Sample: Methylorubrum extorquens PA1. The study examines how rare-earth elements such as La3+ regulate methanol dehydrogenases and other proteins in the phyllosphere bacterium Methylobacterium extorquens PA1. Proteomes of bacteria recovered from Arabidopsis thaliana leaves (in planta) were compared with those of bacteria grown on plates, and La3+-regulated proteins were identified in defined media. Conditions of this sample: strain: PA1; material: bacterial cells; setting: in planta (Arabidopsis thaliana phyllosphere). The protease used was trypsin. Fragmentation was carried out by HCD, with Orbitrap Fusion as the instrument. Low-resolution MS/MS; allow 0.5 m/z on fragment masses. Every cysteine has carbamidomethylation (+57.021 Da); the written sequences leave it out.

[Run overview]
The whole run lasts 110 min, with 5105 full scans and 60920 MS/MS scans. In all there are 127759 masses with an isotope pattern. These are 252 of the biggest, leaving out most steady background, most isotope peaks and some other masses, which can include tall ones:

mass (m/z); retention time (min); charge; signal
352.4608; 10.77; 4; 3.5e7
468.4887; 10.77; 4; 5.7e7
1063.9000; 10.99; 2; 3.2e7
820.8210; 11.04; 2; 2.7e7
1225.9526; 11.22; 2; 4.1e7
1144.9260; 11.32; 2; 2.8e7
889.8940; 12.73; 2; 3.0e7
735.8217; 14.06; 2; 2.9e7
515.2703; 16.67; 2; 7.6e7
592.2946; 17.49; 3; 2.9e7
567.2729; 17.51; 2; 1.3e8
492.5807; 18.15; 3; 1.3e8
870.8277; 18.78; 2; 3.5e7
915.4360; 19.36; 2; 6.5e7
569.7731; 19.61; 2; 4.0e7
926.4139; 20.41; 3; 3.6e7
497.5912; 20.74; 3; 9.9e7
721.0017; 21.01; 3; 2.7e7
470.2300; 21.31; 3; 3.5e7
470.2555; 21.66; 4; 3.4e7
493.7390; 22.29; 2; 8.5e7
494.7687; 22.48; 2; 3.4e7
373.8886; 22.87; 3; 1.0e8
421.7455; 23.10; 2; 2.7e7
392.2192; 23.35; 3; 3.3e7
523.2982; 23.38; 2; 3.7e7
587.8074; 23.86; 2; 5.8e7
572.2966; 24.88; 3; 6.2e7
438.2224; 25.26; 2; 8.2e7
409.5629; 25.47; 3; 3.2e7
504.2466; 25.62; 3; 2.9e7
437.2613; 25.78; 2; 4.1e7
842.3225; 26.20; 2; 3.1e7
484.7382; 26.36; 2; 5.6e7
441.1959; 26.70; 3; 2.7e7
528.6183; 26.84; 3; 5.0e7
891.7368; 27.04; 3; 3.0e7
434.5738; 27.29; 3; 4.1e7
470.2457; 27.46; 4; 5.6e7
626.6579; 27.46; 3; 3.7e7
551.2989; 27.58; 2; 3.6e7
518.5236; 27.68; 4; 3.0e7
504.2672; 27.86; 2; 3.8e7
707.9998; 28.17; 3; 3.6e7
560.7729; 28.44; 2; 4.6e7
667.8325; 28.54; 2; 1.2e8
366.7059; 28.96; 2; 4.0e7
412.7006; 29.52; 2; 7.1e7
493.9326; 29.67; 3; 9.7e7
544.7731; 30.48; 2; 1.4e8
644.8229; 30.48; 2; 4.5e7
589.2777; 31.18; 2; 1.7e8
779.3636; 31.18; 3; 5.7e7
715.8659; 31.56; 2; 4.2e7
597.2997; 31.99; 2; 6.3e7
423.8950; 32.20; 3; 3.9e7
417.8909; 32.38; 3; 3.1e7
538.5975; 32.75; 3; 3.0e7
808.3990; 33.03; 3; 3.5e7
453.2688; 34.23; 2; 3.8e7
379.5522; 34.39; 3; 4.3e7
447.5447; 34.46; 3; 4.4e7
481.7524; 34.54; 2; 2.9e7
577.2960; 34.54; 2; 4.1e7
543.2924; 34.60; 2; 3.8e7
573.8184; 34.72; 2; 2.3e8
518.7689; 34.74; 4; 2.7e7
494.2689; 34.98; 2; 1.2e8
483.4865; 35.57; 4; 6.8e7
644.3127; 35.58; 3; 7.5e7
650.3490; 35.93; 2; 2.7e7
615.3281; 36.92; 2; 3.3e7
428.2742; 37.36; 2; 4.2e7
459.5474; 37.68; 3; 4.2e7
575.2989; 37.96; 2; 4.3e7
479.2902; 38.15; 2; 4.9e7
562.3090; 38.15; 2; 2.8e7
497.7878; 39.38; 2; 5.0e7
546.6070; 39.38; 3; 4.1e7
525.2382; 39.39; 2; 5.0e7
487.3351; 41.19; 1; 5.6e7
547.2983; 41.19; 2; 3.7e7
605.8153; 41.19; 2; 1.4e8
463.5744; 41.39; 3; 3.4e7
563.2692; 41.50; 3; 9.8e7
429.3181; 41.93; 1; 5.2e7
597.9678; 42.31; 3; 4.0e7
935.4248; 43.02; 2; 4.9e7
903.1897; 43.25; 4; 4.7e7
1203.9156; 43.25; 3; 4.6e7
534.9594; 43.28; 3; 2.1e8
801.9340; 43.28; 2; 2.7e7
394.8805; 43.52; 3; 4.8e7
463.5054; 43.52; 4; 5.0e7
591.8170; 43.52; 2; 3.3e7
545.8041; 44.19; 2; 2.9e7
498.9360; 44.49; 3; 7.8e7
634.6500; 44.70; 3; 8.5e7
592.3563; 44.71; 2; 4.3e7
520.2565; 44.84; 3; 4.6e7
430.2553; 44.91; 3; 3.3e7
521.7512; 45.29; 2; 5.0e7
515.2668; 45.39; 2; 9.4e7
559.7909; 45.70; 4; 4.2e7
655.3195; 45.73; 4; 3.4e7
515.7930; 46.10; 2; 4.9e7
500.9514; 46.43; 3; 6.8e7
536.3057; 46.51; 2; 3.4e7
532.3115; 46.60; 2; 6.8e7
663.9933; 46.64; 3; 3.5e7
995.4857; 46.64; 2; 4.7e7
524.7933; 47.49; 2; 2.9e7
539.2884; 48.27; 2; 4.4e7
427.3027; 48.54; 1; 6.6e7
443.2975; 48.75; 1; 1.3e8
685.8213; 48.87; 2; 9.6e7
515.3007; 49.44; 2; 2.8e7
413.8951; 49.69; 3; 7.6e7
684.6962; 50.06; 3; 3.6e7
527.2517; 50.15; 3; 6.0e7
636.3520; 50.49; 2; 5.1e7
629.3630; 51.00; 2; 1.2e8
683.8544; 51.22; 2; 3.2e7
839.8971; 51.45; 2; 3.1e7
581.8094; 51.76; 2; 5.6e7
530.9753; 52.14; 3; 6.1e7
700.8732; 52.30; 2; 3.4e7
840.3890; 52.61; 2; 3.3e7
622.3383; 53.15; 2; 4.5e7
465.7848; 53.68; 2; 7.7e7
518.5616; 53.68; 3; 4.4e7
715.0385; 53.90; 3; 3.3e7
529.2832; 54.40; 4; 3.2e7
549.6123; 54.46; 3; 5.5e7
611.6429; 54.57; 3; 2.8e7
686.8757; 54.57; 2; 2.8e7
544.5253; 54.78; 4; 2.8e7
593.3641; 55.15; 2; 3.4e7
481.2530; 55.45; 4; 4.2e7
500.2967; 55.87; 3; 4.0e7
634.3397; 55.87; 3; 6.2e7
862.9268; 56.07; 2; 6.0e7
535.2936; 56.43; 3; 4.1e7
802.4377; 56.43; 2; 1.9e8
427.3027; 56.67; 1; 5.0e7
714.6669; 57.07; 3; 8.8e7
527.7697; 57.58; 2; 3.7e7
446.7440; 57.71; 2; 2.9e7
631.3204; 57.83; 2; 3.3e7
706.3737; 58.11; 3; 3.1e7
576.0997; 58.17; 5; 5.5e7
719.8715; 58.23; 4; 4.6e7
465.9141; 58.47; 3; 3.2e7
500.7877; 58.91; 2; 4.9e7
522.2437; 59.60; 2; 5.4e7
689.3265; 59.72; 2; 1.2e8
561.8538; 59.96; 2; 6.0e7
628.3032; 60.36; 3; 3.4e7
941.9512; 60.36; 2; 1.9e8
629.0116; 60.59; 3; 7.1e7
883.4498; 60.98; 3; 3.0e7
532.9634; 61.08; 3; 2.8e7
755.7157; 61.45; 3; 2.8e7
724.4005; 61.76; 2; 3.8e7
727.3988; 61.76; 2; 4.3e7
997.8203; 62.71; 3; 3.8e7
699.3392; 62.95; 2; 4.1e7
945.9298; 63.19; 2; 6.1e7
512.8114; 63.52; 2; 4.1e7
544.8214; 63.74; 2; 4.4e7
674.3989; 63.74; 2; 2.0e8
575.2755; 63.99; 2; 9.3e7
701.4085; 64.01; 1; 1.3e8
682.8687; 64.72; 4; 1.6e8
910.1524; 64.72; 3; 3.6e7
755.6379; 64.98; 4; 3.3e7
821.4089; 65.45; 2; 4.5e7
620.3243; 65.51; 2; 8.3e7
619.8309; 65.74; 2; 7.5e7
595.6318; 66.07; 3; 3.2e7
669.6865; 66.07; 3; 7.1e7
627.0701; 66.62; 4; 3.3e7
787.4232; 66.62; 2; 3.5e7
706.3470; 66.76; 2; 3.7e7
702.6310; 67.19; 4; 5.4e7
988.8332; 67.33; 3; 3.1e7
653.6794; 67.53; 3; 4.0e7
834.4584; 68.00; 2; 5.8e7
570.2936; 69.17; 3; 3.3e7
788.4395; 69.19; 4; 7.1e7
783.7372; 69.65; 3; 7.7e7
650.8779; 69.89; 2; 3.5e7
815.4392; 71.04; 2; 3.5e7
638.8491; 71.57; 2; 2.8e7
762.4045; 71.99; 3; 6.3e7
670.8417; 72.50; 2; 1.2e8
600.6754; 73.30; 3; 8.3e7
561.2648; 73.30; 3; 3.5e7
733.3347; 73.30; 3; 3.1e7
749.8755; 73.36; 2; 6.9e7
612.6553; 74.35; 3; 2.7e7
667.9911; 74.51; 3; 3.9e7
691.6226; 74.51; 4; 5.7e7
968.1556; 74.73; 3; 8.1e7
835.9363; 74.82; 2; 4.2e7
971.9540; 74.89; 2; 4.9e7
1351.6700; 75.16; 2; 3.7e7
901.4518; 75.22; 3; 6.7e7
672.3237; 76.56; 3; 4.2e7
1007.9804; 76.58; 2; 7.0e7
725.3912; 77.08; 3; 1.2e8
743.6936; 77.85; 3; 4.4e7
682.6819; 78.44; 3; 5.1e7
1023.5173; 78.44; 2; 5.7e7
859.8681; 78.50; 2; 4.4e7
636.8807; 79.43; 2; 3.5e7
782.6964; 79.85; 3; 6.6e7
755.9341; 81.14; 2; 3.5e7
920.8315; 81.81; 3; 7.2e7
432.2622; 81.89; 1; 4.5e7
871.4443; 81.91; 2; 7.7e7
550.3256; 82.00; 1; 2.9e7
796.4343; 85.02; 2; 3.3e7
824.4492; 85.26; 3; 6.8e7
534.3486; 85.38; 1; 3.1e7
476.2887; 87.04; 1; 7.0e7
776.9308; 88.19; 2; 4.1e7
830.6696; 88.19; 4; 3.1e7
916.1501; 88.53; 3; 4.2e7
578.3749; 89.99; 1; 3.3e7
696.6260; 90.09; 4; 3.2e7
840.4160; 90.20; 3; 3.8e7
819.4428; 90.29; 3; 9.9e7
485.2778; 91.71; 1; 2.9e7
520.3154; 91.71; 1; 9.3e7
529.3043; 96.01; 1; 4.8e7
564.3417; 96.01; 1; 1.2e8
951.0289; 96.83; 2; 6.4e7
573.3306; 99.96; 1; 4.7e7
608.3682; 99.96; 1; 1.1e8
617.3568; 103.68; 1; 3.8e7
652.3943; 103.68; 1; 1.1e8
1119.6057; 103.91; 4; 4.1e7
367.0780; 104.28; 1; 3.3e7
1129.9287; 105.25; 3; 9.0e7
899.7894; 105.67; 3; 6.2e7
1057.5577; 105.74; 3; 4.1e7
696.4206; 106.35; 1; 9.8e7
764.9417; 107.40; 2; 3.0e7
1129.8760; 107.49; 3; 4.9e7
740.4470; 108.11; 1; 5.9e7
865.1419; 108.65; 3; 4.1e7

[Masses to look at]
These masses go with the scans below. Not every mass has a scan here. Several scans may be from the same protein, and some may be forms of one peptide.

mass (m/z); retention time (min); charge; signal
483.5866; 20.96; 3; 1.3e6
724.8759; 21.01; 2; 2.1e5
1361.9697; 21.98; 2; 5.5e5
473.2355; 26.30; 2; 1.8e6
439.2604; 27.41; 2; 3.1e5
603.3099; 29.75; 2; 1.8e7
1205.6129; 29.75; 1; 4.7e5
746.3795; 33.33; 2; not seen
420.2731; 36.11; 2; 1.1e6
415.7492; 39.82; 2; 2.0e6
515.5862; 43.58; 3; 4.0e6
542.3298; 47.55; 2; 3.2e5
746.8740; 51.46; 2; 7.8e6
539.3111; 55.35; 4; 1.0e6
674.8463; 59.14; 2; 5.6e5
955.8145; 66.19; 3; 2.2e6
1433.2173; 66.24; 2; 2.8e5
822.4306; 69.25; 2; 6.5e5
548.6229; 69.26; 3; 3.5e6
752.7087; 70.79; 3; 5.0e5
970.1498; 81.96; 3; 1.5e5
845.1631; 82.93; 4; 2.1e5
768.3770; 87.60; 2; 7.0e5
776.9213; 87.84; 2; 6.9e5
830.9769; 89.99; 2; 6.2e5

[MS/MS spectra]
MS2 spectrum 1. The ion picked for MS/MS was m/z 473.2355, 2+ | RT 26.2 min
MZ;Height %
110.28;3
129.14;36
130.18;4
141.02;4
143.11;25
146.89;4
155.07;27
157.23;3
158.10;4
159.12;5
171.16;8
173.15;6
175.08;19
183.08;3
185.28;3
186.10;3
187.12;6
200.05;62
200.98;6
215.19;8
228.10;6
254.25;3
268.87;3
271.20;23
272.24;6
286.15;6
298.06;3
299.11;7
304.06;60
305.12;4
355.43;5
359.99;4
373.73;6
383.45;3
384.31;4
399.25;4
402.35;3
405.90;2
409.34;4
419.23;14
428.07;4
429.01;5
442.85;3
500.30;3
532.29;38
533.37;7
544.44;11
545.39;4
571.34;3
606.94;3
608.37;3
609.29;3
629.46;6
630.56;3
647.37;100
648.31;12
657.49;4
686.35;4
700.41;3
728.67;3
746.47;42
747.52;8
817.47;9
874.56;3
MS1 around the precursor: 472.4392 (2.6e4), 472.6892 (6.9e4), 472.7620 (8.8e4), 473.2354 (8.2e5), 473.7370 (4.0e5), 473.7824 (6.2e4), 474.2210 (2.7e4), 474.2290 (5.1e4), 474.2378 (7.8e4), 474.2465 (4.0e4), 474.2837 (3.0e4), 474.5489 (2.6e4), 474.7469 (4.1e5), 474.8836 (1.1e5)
ID: AGAVDLDER
Match probability: 99%
Assignments: 175.08 y1; 304.06 y2; 419.23 y3; 532.29 y4; 647.37 y5; 746.47 y6; 817.47 y7; 874.56 y8; 129.14 b2; 200.05 b3; 299.11 b4; 157.23 y1-H2O; 158.10 y1-NH3; 286.15 y2-H2O; 271.20 a4; 533.37 y4 M+1; 648.31 y5 M+1; 747.52 y6 M+1

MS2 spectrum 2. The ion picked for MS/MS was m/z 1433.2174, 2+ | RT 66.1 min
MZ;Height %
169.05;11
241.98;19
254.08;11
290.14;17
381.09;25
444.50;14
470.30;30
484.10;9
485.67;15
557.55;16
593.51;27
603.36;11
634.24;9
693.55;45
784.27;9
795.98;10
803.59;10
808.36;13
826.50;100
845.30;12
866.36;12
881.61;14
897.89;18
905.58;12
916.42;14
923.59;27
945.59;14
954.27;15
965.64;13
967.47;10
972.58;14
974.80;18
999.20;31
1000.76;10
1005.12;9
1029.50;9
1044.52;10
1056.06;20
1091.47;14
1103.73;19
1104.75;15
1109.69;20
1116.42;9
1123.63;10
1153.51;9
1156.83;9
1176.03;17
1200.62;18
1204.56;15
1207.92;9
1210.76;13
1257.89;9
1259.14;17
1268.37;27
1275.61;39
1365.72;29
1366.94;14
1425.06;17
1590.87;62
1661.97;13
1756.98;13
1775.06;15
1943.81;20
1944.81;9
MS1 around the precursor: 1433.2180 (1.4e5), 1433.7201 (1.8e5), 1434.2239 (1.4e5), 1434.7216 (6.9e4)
ID: ATGTPSPVPDPALAPEPGTPADPTASPPTR
Match probability: 90%
Assignments: 470.30 y4; 557.55 y5; 826.50 y8; 1109.69 y11; 1210.76 y12; 1590.87 y16; 795.98 y16++; 1661.97 y17; 1775.06 y18; 1029.50 y21++; 1268.37 y26++; 808.36 b9; 1091.47 b12; 1204.56 b13; 1275.61 b14; 1756.98 b19; 693.55 b8-H2O; 905.58 b10-H2O; 1257.89 b14-H2O

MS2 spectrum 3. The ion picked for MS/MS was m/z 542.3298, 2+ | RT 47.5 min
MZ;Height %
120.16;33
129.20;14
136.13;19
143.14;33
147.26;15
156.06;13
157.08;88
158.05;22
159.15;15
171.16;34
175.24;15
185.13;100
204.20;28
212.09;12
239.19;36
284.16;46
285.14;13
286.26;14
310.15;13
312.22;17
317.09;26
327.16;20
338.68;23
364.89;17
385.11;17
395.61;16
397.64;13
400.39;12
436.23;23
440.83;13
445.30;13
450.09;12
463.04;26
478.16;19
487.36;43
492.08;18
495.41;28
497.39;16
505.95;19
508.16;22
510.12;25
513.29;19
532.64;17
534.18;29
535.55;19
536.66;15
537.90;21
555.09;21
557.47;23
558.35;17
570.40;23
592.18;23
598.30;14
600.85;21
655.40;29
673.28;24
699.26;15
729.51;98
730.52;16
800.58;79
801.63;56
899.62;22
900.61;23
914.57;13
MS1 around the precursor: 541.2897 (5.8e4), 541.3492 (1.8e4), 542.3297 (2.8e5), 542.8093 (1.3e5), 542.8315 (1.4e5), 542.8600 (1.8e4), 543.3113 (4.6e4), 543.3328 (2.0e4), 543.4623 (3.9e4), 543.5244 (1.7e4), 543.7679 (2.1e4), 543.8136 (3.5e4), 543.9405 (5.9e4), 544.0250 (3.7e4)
ID: ALVAGANGIIGK
Match probability: 98%
Assignments: 147.26 y1; 204.20 y2; 317.09 y3; 487.36 y5; 729.51 y8; 800.58 y9; 899.62 y10; 185.13 b2; 284.16 b3; 129.20 y1-H2O; 655.40 y7-NH3; 157.08 a2; 730.52 y8 M+1

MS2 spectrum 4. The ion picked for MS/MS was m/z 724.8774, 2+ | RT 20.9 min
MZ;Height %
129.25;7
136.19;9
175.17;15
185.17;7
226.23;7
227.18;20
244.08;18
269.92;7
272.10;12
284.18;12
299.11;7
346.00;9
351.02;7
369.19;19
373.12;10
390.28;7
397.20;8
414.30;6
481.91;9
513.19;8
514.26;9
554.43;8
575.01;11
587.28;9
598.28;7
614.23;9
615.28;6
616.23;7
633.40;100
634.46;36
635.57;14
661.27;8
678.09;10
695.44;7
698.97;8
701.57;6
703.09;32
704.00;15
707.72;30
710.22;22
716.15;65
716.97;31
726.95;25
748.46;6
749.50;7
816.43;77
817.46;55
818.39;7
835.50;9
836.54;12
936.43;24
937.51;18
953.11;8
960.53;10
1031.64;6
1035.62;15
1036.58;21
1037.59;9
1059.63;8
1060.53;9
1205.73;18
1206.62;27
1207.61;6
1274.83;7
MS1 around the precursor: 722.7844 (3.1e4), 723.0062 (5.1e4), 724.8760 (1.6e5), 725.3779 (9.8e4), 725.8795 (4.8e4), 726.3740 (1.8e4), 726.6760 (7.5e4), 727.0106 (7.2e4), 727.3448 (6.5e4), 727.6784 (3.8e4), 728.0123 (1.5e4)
ID: SRGIVTSDGSVTGGR
Match probability: 99%
Assignments: 175.17 y1; 390.28 y4; 633.40 y7; 748.46 y8; 835.50 y9; 936.43 y10; 1035.62 y11; 575.01 y12++; 1205.73 y13; 244.08 b2; 414.30 b4; 701.57 b7; 816.43 b8; 960.53 b10; 1059.63 b11; 1274.83 b14; 272.10 y3-NH3; 226.23 b2-H2O; 227.18 b2-NH3; 284.18 b3-NH3; 397.20 b4-NH3; 1031.64 a11; 716.15 precursor-H2O++; 634.46 y7 M+1

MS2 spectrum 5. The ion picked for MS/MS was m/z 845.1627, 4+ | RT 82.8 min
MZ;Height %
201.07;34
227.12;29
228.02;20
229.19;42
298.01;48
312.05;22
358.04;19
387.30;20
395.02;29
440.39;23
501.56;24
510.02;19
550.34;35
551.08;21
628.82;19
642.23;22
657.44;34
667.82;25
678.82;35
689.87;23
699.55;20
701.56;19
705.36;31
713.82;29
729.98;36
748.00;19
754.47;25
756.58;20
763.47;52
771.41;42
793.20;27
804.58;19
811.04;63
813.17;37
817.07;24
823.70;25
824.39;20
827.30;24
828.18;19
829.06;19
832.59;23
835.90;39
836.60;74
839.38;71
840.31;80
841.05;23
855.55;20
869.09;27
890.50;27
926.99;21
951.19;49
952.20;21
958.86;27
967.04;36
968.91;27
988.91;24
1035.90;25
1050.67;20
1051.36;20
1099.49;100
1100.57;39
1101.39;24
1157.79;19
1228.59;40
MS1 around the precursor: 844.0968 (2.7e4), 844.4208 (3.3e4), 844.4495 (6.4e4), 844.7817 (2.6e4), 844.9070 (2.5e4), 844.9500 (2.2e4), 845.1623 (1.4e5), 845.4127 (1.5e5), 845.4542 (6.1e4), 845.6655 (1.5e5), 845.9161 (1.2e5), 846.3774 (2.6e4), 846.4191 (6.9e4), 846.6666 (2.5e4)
ID: VEDALSAARDEAPEAVVLDITLPDGSGHDVCR
Match probability: 90%
Assignments: 1099.49 y10; 550.34 y10++; 657.44 y12++; 713.82 y13++; 771.41 y14++; 926.99 y17++; 642.23 y18+++; 951.19 y27+++; 988.91 y28+++; 1050.67 y30+++; 229.19 b2; 1228.59 b12; 763.47 b15++; 813.17 b16++; 201.07 a2; 841.05 precursor-H2O++++; 1100.57 y10 M+1

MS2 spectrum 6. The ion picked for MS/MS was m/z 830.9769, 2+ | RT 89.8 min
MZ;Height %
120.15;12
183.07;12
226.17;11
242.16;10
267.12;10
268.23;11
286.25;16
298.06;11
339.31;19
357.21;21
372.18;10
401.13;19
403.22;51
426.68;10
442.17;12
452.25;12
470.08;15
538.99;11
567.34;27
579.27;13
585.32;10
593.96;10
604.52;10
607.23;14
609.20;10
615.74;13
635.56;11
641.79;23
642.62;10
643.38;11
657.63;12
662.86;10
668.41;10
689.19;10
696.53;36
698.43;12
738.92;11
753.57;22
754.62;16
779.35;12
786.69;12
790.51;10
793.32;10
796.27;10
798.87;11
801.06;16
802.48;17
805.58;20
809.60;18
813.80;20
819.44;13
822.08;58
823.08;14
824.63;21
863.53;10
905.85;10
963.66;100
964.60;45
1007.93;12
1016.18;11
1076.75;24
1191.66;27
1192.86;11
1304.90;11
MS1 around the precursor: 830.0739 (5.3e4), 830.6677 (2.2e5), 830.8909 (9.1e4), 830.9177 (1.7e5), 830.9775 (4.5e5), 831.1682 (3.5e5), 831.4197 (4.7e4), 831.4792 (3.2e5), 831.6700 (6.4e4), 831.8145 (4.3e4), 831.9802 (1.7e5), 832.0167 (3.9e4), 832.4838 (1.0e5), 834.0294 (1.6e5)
ID: LATALDLPLGPPVPMR
Match probability: 99%
Assignments: 403.22 y3; 696.53 y6; 753.57 y7; 963.66 y9; 1076.75 y10; 538.99 y10++; 1191.66 y11; 1304.90 y12; 286.25 b3; 357.21 b4; 585.32 b6; 698.43 b7; 268.23 b3-H2O; 339.31 b4-H2O; 452.25 b5-H2O; 567.34 b6-H2O; 822.08 precursor-H2O++; 964.60 y9 M+1

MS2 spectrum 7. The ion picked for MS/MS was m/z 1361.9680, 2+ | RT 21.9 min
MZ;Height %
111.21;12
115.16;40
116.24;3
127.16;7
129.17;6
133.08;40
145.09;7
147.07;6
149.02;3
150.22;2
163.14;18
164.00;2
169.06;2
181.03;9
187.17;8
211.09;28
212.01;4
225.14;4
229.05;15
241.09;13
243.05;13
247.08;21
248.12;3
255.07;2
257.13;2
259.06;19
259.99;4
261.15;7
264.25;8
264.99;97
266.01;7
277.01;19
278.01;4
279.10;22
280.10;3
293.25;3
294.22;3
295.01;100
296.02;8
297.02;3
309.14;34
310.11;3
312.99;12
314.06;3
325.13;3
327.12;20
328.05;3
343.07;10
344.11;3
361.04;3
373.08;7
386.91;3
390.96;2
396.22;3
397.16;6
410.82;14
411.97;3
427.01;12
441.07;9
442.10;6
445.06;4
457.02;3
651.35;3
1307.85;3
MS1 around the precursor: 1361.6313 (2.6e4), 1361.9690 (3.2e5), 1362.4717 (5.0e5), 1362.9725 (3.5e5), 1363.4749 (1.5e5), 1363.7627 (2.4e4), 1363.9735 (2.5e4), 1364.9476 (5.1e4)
ID: not identified

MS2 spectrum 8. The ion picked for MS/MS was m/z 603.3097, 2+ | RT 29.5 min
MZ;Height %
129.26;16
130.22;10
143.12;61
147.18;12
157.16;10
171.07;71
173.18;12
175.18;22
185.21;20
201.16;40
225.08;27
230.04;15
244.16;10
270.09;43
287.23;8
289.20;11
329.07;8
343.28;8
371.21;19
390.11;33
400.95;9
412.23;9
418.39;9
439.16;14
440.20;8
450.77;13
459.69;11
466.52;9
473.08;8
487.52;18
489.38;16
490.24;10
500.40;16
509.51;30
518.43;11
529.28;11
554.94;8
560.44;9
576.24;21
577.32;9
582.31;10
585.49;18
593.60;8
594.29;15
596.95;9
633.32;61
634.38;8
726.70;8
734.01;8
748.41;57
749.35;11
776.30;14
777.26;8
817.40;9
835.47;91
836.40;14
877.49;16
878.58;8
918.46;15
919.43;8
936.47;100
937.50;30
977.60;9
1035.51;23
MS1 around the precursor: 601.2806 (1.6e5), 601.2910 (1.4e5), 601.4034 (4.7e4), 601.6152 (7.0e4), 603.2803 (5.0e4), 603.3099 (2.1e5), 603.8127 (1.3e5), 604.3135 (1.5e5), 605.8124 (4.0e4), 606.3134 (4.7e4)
Against scan 4, the neutral mass is about 243.14 Da lighter. Shared peaks include that scan's y1, y4, y7, y8, y9, y10 and y11. Shifted by that mass: that scan's b4 to 171.07 (b2 here).
ID: GIVTSDGSVTGGR
Match probability: 99%
Assignments: 175.18 y1; 289.20 y3; 390.11 y4; 489.38 y5; 576.24 y6; 633.32 y7; 748.41 y8; 835.47 y9; 418.39 y9++; 936.47 y10; 1035.51 y11; 518.43 y11++; 171.07 b2; 270.09 b3; 371.21 b4; 157.16 y1-H2O; 817.40 y9-H2O; 918.46 y10-H2O; 143.12 a2; 343.28 a4; 594.29 precursor-H2O++; 577.32 y6 M+1; 634.38 y7 M+1; 749.35 y8 M+1; 836.40 y9 M+1; 937.50 y10 M+1

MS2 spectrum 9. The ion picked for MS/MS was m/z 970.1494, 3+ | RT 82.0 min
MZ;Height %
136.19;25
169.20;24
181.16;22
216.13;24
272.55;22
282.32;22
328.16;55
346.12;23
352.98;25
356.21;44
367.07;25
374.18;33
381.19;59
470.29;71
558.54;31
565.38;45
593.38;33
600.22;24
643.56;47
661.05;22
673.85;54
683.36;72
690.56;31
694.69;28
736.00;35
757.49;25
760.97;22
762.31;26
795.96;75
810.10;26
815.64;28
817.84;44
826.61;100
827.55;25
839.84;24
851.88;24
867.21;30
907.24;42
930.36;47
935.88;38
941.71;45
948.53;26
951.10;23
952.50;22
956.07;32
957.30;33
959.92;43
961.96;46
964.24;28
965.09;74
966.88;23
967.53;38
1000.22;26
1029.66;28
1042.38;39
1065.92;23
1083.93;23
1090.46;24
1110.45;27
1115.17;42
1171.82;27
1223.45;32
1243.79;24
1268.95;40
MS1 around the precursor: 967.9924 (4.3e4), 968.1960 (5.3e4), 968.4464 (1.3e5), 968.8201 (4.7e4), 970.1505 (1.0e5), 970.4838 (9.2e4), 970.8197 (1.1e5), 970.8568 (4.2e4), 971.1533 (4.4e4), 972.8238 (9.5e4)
ID: (+43.01)-ATGTPSPVPDPALAPEPGTPADPTASPPTR
Match probability: 40%
Other possibilities: none of these - 60%
Assignments: 470.29 y4; 826.61 y8; 941.71 y9; 795.96 y16++; 1029.66 y21++; 216.13 b2; 374.18 b4; 558.54 b6; 1042.38 b22++; 1090.46 b23++; 1268.95 b27++; 948.53 b10-H2O; 827.55 y8 M+1

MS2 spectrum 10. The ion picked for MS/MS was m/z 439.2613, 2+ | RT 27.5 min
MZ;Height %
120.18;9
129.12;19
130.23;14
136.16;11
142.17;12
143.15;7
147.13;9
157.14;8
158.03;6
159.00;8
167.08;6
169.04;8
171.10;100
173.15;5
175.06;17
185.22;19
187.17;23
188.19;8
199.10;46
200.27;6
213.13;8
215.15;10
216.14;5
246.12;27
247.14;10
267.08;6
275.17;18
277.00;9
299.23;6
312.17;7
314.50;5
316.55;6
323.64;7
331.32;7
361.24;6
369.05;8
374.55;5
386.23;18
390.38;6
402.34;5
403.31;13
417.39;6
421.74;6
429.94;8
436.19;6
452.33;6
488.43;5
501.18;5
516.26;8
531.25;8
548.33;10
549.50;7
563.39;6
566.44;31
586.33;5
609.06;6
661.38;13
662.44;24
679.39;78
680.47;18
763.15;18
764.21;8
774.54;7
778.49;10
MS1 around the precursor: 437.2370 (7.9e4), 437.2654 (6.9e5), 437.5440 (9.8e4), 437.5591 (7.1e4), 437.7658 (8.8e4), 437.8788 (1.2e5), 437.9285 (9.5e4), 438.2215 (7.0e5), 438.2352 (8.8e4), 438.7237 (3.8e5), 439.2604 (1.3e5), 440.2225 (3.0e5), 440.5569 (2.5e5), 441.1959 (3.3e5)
ID: VVLYQGAK
Match probability: 95%
Assignments: 147.13 y1; 275.17 y3; 403.31 y4; 566.44 y5; 679.39 y6; 778.49 y7; 199.10 b2; 312.17 b3; 129.12 y1-H2O; 386.23 y4-NH3; 548.33 y5-H2O; 661.38 y6-H2O; 586.33 b5-NH3; 171.10 a2; 136.16 Y immonium; 680.47 y6 M+1

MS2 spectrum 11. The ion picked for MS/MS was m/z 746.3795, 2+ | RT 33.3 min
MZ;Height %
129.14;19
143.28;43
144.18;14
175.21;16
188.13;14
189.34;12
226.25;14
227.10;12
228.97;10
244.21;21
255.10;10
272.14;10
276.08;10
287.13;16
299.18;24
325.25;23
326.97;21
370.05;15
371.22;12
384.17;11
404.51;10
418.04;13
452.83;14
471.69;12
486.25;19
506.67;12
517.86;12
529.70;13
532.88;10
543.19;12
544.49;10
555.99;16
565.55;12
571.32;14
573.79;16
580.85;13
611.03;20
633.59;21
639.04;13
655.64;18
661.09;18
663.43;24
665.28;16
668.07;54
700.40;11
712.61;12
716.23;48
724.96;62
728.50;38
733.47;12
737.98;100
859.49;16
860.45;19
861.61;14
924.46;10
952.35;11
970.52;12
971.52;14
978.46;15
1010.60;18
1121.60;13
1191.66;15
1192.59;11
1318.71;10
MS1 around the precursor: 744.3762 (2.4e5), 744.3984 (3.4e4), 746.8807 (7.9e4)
ID: unknown

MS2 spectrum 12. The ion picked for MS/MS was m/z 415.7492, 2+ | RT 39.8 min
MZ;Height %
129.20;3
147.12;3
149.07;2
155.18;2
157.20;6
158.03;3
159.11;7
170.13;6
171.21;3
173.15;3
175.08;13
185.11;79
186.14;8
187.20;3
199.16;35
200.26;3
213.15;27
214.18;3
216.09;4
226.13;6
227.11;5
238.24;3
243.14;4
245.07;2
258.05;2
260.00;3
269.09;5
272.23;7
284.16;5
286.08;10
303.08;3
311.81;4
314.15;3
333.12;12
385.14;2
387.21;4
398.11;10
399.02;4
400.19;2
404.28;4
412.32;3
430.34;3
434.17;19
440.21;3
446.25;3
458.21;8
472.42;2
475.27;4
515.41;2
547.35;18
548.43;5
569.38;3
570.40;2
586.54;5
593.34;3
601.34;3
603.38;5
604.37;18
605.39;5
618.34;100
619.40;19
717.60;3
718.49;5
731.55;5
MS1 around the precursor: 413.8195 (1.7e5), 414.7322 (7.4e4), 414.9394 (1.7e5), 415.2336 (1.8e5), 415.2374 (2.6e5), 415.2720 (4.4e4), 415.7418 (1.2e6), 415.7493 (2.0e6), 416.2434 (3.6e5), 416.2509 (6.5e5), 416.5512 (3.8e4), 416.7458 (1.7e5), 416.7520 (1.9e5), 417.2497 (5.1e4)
ID: VIALMQR
Match probability: 98%
Assignments: 175.08 y1; 303.08 y2; 434.17 y3; 547.35 y4; 618.34 y5; 213.15 b2; 284.16 b3; 286.08 y2-NH3; 601.34 y5-NH3; 185.11 a2; 548.43 y4 M+1; 619.40 y5 M+1

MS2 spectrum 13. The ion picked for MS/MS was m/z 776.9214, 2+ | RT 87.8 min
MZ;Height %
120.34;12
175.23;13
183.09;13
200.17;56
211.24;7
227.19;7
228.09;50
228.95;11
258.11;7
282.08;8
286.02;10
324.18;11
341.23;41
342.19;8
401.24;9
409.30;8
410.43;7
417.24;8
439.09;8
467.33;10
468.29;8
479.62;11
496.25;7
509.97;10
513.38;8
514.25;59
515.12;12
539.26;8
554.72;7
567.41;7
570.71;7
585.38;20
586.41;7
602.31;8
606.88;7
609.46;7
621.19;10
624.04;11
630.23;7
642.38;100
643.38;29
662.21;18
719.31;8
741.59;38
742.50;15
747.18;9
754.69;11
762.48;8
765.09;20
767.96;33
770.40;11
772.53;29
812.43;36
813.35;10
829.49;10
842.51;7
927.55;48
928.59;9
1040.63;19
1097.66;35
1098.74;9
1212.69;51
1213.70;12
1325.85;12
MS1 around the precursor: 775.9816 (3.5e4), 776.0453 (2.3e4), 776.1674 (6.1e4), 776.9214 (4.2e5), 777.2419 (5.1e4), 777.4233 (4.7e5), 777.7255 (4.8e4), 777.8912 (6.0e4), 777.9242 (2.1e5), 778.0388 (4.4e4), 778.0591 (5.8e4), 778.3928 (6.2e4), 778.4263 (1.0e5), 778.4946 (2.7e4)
ID: NLLDGLDAVGAPLER
Match probability: 99%
Assignments: 175.23 y1; 417.24 y3; 514.25 y4; 585.38 y5; 642.38 y6; 741.59 y7; 927.55 y9; 1040.63 y10; 1097.66 y11; 1212.69 y12; 606.88 y12++; 1325.85 y13; 228.09 b2; 341.23 b3; 513.38 b5; 567.41 y5-H2O; 211.24 b2-NH3; 324.18 b3-NH3; 496.25 b5-NH3; 609.46 b6-NH3; 200.17 a2; 812.43 y8 or b8; 767.96 precursor-H2O++; 515.12 y4 M+1; 586.41 y5 M+1; 643.38 y6 M+1; 742.50 y7 M+1; 928.59 y9 M+1; 1098.74 y11 M+1; 1213.70 y12 M+1

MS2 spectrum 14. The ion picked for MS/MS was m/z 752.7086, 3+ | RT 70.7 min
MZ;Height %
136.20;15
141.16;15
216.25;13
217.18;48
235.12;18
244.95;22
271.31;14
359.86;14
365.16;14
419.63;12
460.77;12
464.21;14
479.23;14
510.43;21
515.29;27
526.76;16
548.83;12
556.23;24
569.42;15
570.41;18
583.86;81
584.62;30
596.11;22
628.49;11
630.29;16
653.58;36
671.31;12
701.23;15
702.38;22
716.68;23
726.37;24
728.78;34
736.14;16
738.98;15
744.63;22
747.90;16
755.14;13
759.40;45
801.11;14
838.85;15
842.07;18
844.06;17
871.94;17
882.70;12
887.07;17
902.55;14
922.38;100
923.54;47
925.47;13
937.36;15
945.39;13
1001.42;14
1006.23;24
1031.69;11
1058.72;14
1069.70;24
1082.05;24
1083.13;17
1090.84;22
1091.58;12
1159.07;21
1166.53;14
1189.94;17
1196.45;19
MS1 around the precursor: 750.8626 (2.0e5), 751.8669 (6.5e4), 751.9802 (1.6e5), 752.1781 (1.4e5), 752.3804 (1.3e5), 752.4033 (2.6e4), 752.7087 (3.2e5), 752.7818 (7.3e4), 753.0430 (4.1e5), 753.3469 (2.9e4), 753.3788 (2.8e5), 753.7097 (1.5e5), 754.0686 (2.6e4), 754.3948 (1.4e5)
ID: VYGVHLGPVPAPFYEDENPR
Match probability: 99%
Assignments: 515.29 y4; 630.29 y5; 759.40 y6; 922.38 y7; 1166.53 y9; 583.86 y9++; 556.23 b5; 726.37 b7; 510.43 b10++; 235.12 a2; 136.20 Y immonium; 923.54 y7 M+1

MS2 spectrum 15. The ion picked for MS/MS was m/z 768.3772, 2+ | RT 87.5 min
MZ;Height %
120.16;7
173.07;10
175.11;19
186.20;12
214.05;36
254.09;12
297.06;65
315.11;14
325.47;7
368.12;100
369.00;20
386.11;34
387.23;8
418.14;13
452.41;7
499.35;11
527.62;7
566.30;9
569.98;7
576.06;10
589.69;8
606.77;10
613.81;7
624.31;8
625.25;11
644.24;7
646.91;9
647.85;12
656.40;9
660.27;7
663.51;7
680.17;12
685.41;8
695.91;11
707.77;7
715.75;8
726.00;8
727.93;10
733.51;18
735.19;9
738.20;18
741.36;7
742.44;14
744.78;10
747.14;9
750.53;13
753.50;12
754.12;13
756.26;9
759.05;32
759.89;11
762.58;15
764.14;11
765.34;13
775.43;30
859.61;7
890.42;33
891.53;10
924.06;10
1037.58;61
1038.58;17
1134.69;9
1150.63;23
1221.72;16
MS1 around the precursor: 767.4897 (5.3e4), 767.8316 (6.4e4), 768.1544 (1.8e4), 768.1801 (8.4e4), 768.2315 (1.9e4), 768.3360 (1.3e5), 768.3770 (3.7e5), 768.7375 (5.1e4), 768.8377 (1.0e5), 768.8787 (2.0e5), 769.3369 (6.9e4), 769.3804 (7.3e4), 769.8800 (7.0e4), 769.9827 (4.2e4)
ID: (+43.01)-AVTALFDNQDTAAR
Match probability: 85%
Other possibilities: none of these - 15%
Assignments: 175.11 y1; 418.14 y4; 775.43 y7; 890.42 y8; 1037.58 y9; 1150.63 y10; 576.06 y10++; 1221.72 y11; 214.05 b2; 315.11 b3; 386.11 b4; 499.35 b5; 644.24 y6-NH3; 297.06 b3-H2O; 368.12 b4-H2O; 186.20 a2; 759.05 precursor-H2O++; 120.16 F immonium; 369.00 b4-H2O M+1; 387.23 b4 M+1; 891.53 y8 M+1; 1038.58 y9 M+1

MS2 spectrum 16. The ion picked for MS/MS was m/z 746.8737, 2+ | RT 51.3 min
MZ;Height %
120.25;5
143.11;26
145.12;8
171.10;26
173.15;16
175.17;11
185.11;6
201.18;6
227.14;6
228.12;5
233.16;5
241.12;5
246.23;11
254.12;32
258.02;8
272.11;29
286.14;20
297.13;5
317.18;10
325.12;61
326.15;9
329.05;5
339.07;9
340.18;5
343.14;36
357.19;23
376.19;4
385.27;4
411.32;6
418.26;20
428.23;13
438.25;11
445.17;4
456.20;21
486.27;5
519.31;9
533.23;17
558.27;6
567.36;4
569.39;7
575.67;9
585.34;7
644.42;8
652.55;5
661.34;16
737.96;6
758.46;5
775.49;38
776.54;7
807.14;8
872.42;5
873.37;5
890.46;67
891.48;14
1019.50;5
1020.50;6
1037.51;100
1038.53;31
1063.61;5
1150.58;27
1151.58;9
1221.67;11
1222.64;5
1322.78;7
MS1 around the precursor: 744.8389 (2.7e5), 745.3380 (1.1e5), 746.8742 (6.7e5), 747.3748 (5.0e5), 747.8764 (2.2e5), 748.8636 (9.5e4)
Compared with scan 15, the neutral mass is about 43.01 Da lighter. Recurring here: that scan's y1, y4, y7, y8, y9, y10 and y11. Moved by the same mass: that scan's b2 to 171.10, b3 to 272.11, b4 to 343.14, b5 to 456.20.
ID: AVTALFDNQDTAAR
Match probability: 99%
Assignments: 175.17 y1; 246.23 y2; 317.18 y3; 418.26 y4; 533.23 y5; 661.34 y6; 775.49 y7; 890.46 y8; 1037.51 y9; 519.31 y9++; 1150.58 y10; 1221.67 y11; 1322.78 y12; 171.10 b2; 272.11 b3; 343.14 b4; 456.20 b5; 644.42 y6-NH3; 758.46 y7-NH3; 872.42 y8-H2O; 1019.50 y9-H2O; 1020.50 y9-NH3; 254.12 b3-H2O; 325.12 b4-H2O; 438.25 b5-H2O; 585.34 b6-H2O; 143.11 a2; 428.23 a5; 737.96 precursor-H2O++; 120.25 F immonium; 776.54 y7 M+1; 891.48 y8 M+1; 1038.53 y9 M+1; 1151.58 y10 M+1; 1222.64 y11 M+1

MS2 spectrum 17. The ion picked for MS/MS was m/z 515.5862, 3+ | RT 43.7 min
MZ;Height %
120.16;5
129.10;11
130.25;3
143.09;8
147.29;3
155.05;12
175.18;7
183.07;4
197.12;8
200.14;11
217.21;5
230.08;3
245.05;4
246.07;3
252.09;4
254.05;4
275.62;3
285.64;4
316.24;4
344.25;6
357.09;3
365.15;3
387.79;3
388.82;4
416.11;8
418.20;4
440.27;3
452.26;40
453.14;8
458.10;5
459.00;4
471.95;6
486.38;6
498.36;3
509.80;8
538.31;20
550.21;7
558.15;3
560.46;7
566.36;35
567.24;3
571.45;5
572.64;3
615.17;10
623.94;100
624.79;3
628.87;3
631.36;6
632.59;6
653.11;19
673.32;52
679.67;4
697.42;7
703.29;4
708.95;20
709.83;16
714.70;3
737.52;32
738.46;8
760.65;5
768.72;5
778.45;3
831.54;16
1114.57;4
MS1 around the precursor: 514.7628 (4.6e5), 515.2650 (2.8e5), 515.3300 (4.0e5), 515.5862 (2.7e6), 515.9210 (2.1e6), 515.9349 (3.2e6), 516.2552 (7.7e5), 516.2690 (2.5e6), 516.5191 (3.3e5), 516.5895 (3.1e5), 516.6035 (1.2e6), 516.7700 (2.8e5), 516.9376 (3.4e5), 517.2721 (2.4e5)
Relative to scan 1, this peptide measures about 599.28 Da heavier. The peaks in common include that scan's b2, b3 and y1.
ID: AGAVDLDERAEGWR
Match probability: 99%
Assignments: 175.18 y1; 418.20 y3; 452.26 y7++; 566.36 y9++; 623.94 y10++; 673.32 y11++; 708.95 y12++; 737.52 y13++; 129.10 b2; 200.14 b3; 344.25 y2-NH3; 615.17 y10-H2O++ or y10-NH3++

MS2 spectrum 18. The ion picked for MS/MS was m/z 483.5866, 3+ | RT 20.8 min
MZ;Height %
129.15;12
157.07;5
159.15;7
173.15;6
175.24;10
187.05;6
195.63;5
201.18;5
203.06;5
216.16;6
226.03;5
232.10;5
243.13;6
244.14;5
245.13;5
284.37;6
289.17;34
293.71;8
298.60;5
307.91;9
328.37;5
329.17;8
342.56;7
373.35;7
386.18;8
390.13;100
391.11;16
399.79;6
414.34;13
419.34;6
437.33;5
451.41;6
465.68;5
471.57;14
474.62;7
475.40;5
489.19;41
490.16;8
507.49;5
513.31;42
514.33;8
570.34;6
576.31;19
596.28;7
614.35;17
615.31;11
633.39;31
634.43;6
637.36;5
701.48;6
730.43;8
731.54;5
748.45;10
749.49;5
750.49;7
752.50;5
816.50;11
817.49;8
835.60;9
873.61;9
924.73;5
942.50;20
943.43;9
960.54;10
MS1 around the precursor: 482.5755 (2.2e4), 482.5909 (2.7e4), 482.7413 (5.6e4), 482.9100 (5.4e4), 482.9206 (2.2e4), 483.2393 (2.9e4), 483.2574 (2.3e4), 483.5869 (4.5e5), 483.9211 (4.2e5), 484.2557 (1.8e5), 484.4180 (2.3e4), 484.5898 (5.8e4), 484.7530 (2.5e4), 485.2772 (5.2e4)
The same neutral mass as scan 4, in a different charge state and at about the same time. Shared peaks include that scan's b7, b8, b10, y1, y4, y7, y8 and y9.
ID: SRGIVTSDGSVTGGR
Match probability: 99%
Assignments: 175.24 y1; 232.10 y2; 289.17 y3; 390.13 y4; 489.19 y5; 576.31 y6; 633.39 y7; 748.45 y8; 835.60 y9; 414.34 b4; 513.31 b5; 614.35 b6; 307.91 b6++; 701.48 b7; 816.50 b8; 873.61 b9; 437.33 b9++; 960.54 b10; 942.50 b10-H2O; 216.16 a2; 391.11 y4 M+1; 490.16 y5 M+1; 514.33 b5 M+1; 634.43 y7 M+1; 749.49 y8 M+1; 943.43 b10-H2O M+1

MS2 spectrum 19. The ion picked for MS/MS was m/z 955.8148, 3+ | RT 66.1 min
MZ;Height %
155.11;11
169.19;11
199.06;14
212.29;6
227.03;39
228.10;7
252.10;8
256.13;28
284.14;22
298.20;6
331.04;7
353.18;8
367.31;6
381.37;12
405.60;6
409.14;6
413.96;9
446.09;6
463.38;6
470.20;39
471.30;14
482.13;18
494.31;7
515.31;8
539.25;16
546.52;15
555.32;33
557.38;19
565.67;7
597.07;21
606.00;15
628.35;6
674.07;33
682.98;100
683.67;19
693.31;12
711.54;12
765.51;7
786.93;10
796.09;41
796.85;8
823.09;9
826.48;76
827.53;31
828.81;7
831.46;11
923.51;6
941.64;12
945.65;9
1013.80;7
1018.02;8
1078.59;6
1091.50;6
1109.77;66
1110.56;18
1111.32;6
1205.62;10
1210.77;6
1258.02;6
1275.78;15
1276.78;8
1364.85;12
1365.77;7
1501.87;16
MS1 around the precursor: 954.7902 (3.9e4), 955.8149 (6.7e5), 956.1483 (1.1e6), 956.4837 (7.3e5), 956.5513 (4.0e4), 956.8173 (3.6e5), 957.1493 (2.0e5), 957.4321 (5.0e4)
The same neutral mass as scan 2, in a different charge state and at about the same time. Recurring here: that scan's b14, y4, y5, y8, y11, y12 and y16++.
ID: ATGTPSPVPDPALAPEPGTPADPTASPPTR
Match probability: 99%
Assignments: 470.20 y4; 557.38 y5; 628.35 y6; 826.48 y8; 413.96 y8++; 941.64 y9; 1109.77 y11; 555.32 y11++; 1210.77 y12; 606.00 y12++; 1364.85 y14; 682.98 y14++; 796.09 y16++; 831.46 y17++; 515.31 b6; 711.54 b8; 1275.78 b14; 1501.87 b16; 828.81 b18++; 539.25 y5-H2O; 786.93 y16-H2O++; 155.11 b2-H2O; 212.29 b3-H2O; 693.31 b8-H2O; 546.52 b12++ or y11-H2O++; 471.30 y4 M+1; 827.53 y8 M+1; 1276.78 b14 M+1; 1365.77 y14 M+1

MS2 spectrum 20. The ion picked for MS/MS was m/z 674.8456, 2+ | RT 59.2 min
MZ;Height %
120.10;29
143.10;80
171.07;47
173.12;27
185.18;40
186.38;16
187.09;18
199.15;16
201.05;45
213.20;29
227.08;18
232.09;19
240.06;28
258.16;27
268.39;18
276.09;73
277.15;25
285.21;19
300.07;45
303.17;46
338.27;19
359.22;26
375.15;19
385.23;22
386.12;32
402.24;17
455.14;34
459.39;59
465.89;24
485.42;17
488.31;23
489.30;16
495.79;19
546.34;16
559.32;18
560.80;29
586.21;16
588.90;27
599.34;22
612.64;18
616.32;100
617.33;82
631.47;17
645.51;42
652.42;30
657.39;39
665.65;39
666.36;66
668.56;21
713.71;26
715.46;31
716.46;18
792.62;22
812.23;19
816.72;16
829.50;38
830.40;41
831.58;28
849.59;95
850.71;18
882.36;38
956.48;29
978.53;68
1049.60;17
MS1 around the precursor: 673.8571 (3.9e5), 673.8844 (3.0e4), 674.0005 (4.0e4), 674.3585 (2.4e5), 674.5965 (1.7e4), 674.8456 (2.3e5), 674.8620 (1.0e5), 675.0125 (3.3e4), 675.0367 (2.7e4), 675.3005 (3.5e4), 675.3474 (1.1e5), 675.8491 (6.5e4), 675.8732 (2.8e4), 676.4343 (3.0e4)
ID: GLEAEGFSVGVAGR
Match probability: 99%
Assignments: 232.09 y2; 303.17 y3; 402.24 y4; 459.39 y5; 645.51 y7; 792.62 y8; 849.59 y9; 978.53 y10; 1049.60 y11; 171.07 b2; 300.07 b3; 285.21 y3-H2O; 385.23 y4-NH3; 143.10 a2; 665.65 precursor-H2O++; 120.10 F immonium; 850.71 y9 M+1

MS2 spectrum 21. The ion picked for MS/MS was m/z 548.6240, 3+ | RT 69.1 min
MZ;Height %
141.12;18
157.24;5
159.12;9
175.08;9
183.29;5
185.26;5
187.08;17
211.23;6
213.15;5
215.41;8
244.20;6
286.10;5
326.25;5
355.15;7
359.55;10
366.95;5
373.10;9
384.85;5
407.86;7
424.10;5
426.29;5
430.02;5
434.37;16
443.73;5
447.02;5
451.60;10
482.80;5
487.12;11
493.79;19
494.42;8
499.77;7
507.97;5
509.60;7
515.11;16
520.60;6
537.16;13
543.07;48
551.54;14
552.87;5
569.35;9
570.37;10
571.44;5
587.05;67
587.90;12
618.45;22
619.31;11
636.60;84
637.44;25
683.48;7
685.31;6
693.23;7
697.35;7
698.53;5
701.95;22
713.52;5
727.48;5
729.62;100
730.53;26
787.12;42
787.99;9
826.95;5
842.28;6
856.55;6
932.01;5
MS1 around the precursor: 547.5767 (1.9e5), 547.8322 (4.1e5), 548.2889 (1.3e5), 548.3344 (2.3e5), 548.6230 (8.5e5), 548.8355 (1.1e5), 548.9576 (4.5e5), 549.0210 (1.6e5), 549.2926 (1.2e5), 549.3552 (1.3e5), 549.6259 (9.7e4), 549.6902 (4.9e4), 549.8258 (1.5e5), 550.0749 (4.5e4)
Against scan 12, the neutral mass is about 813.37 Da heavier. Shared peaks include scan 12's y1, y3 and y5.
ID: ADGEVADRVIALMQR
Match probability: 99%
Assignments: 175.08 y1; 434.37 y3; 618.45 y5; 493.79 y8++; 551.54 y9++; 587.05 y10++; 636.60 y11++; 729.62 y13++; 787.12 y14++; 187.08 b2; 244.20 b3; 373.10 b4; 286.10 y2-NH3; 355.15 b4-H2O; 159.12 a2; 619.31 y5 M+1

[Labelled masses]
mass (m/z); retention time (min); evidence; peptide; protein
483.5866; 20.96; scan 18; SRGIVTSDGSVTGGR; Lipoprotein (A0A2N9AID5)
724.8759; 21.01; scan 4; SRGIVTSDGSVTGGR; Lipoprotein (A0A2N9AID5)
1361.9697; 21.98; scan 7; unknown; -
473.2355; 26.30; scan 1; AGAVDLDER; General stress protein 17M-like domain-containing protein (A0AAX3WH18)
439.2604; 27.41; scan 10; VVLYQGAK; PRISE-like Rossmann-fold domain-containing protein (A0A1P8QJS8)
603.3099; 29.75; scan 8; GIVTSDGSVTGGR; Lipoprotein (A0A2N9AID5)
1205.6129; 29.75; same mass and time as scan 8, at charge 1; GIVTSDGSVTGGR; Lipoprotein (A0A2N9AID5)
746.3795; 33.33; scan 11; unknown; -
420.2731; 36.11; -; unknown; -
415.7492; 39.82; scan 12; VIALMQR; General stress protein 17M-like domain-containing protein (A0AAX3WH18)
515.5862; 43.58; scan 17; AGAVDLDERAEGWR; General stress protein 17M-like domain-containing protein (A0AAX3WH18)
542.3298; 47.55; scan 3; ALVAGANGIIGK; PRISE-like Rossmann-fold domain-containing protein (A0A1P8QJS8)
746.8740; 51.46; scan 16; AVTALFDNQDTAAR; General stress protein 17M-like domain-containing protein (A0AAX3WH18)
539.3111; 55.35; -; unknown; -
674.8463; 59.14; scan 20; GLEAEGFSVGVAGR; DNA-binding response regulator (A0A1S1P7V3)
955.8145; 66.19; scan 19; ATGTPSPVPDPALAPEPGTPADPTASPPTR; General stress protein 17M-like domain-containing protein (A0AAX3WH18)
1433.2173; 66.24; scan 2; ATGTPSPVPDPALAPEPGTPADPTASPPTR; General stress protein 17M-like domain-containing protein (A0AAX3WH18)
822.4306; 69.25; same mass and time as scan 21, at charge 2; ADGEVADRVIALMQR; General stress protein 17M-like domain-containing protein (A0AAX3WH18)
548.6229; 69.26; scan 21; ADGEVADRVIALMQR; General stress protein 17M-like domain-containing protein (A0AAX3WH18)
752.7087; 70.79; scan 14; VYGVHLGPVPAPFYEDENPR; PRISE-like Rossmann-fold domain-containing protein (A0A1P8QJS8)
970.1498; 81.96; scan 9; (+43.01)-ATGTPSPVPDPALAPEPGTPADPTASPPTR (only a guess); General stress protein 17M-like domain-containing protein (A0AAX3WH18), if the peptide is right
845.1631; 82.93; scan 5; VEDALSAARDEAPEAVVLDITLPDGSGHDVCR; DNA-binding response regulator (A0A1S1P7V3)
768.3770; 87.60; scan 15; (+43.01)-AVTALFDNQDTAAR; General stress protein 17M-like domain-containing protein (A0AAX3WH18)
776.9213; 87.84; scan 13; NLLDGLDAVGAPLER; PRISE-like Rossmann-fold domain-containing protein (A0A1P8QJS8)
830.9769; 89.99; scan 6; LATALDLPLGPPVPMR; PRISE-like Rossmann-fold domain-containing protein (A0A1P8QJS8)

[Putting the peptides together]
- Scans 1, 2, 12, 15, 16, 17, 19 and 21: 6 peptides of General stress protein 17M-like domain-containing protein (KEC54_04070, A0AAX3WH18, Methylorubrum extorquens). These scans cover residues 5-18, 160-188 and 202-231 of its 238 residues. Scan 9 may belong here too.
- Scans 3, 6, 10, 13 and 14: 5 peptides of PRISE-like Rossmann-fold domain-containing protein (TK0001_5038, A0A1P8QJS8, Methylorubrum extorquens). These scans cover residues 7-18, 93-135 and 253-268 of its 350 residues.
- Scans 4, 8 and 18: 2 peptides of Lipoprotein (TK0001_0497, A0A2N9AID5, Methylorubrum extorquens). These scans cover residues 34-48 of its 96 residues.
- Scans 5 and 20: 2 peptides of DNA-binding response regulator (BK022_03690, A0A1S1P7V3, Methylorubrum extorquens). These scans cover residues 21-66 of its 235 residues.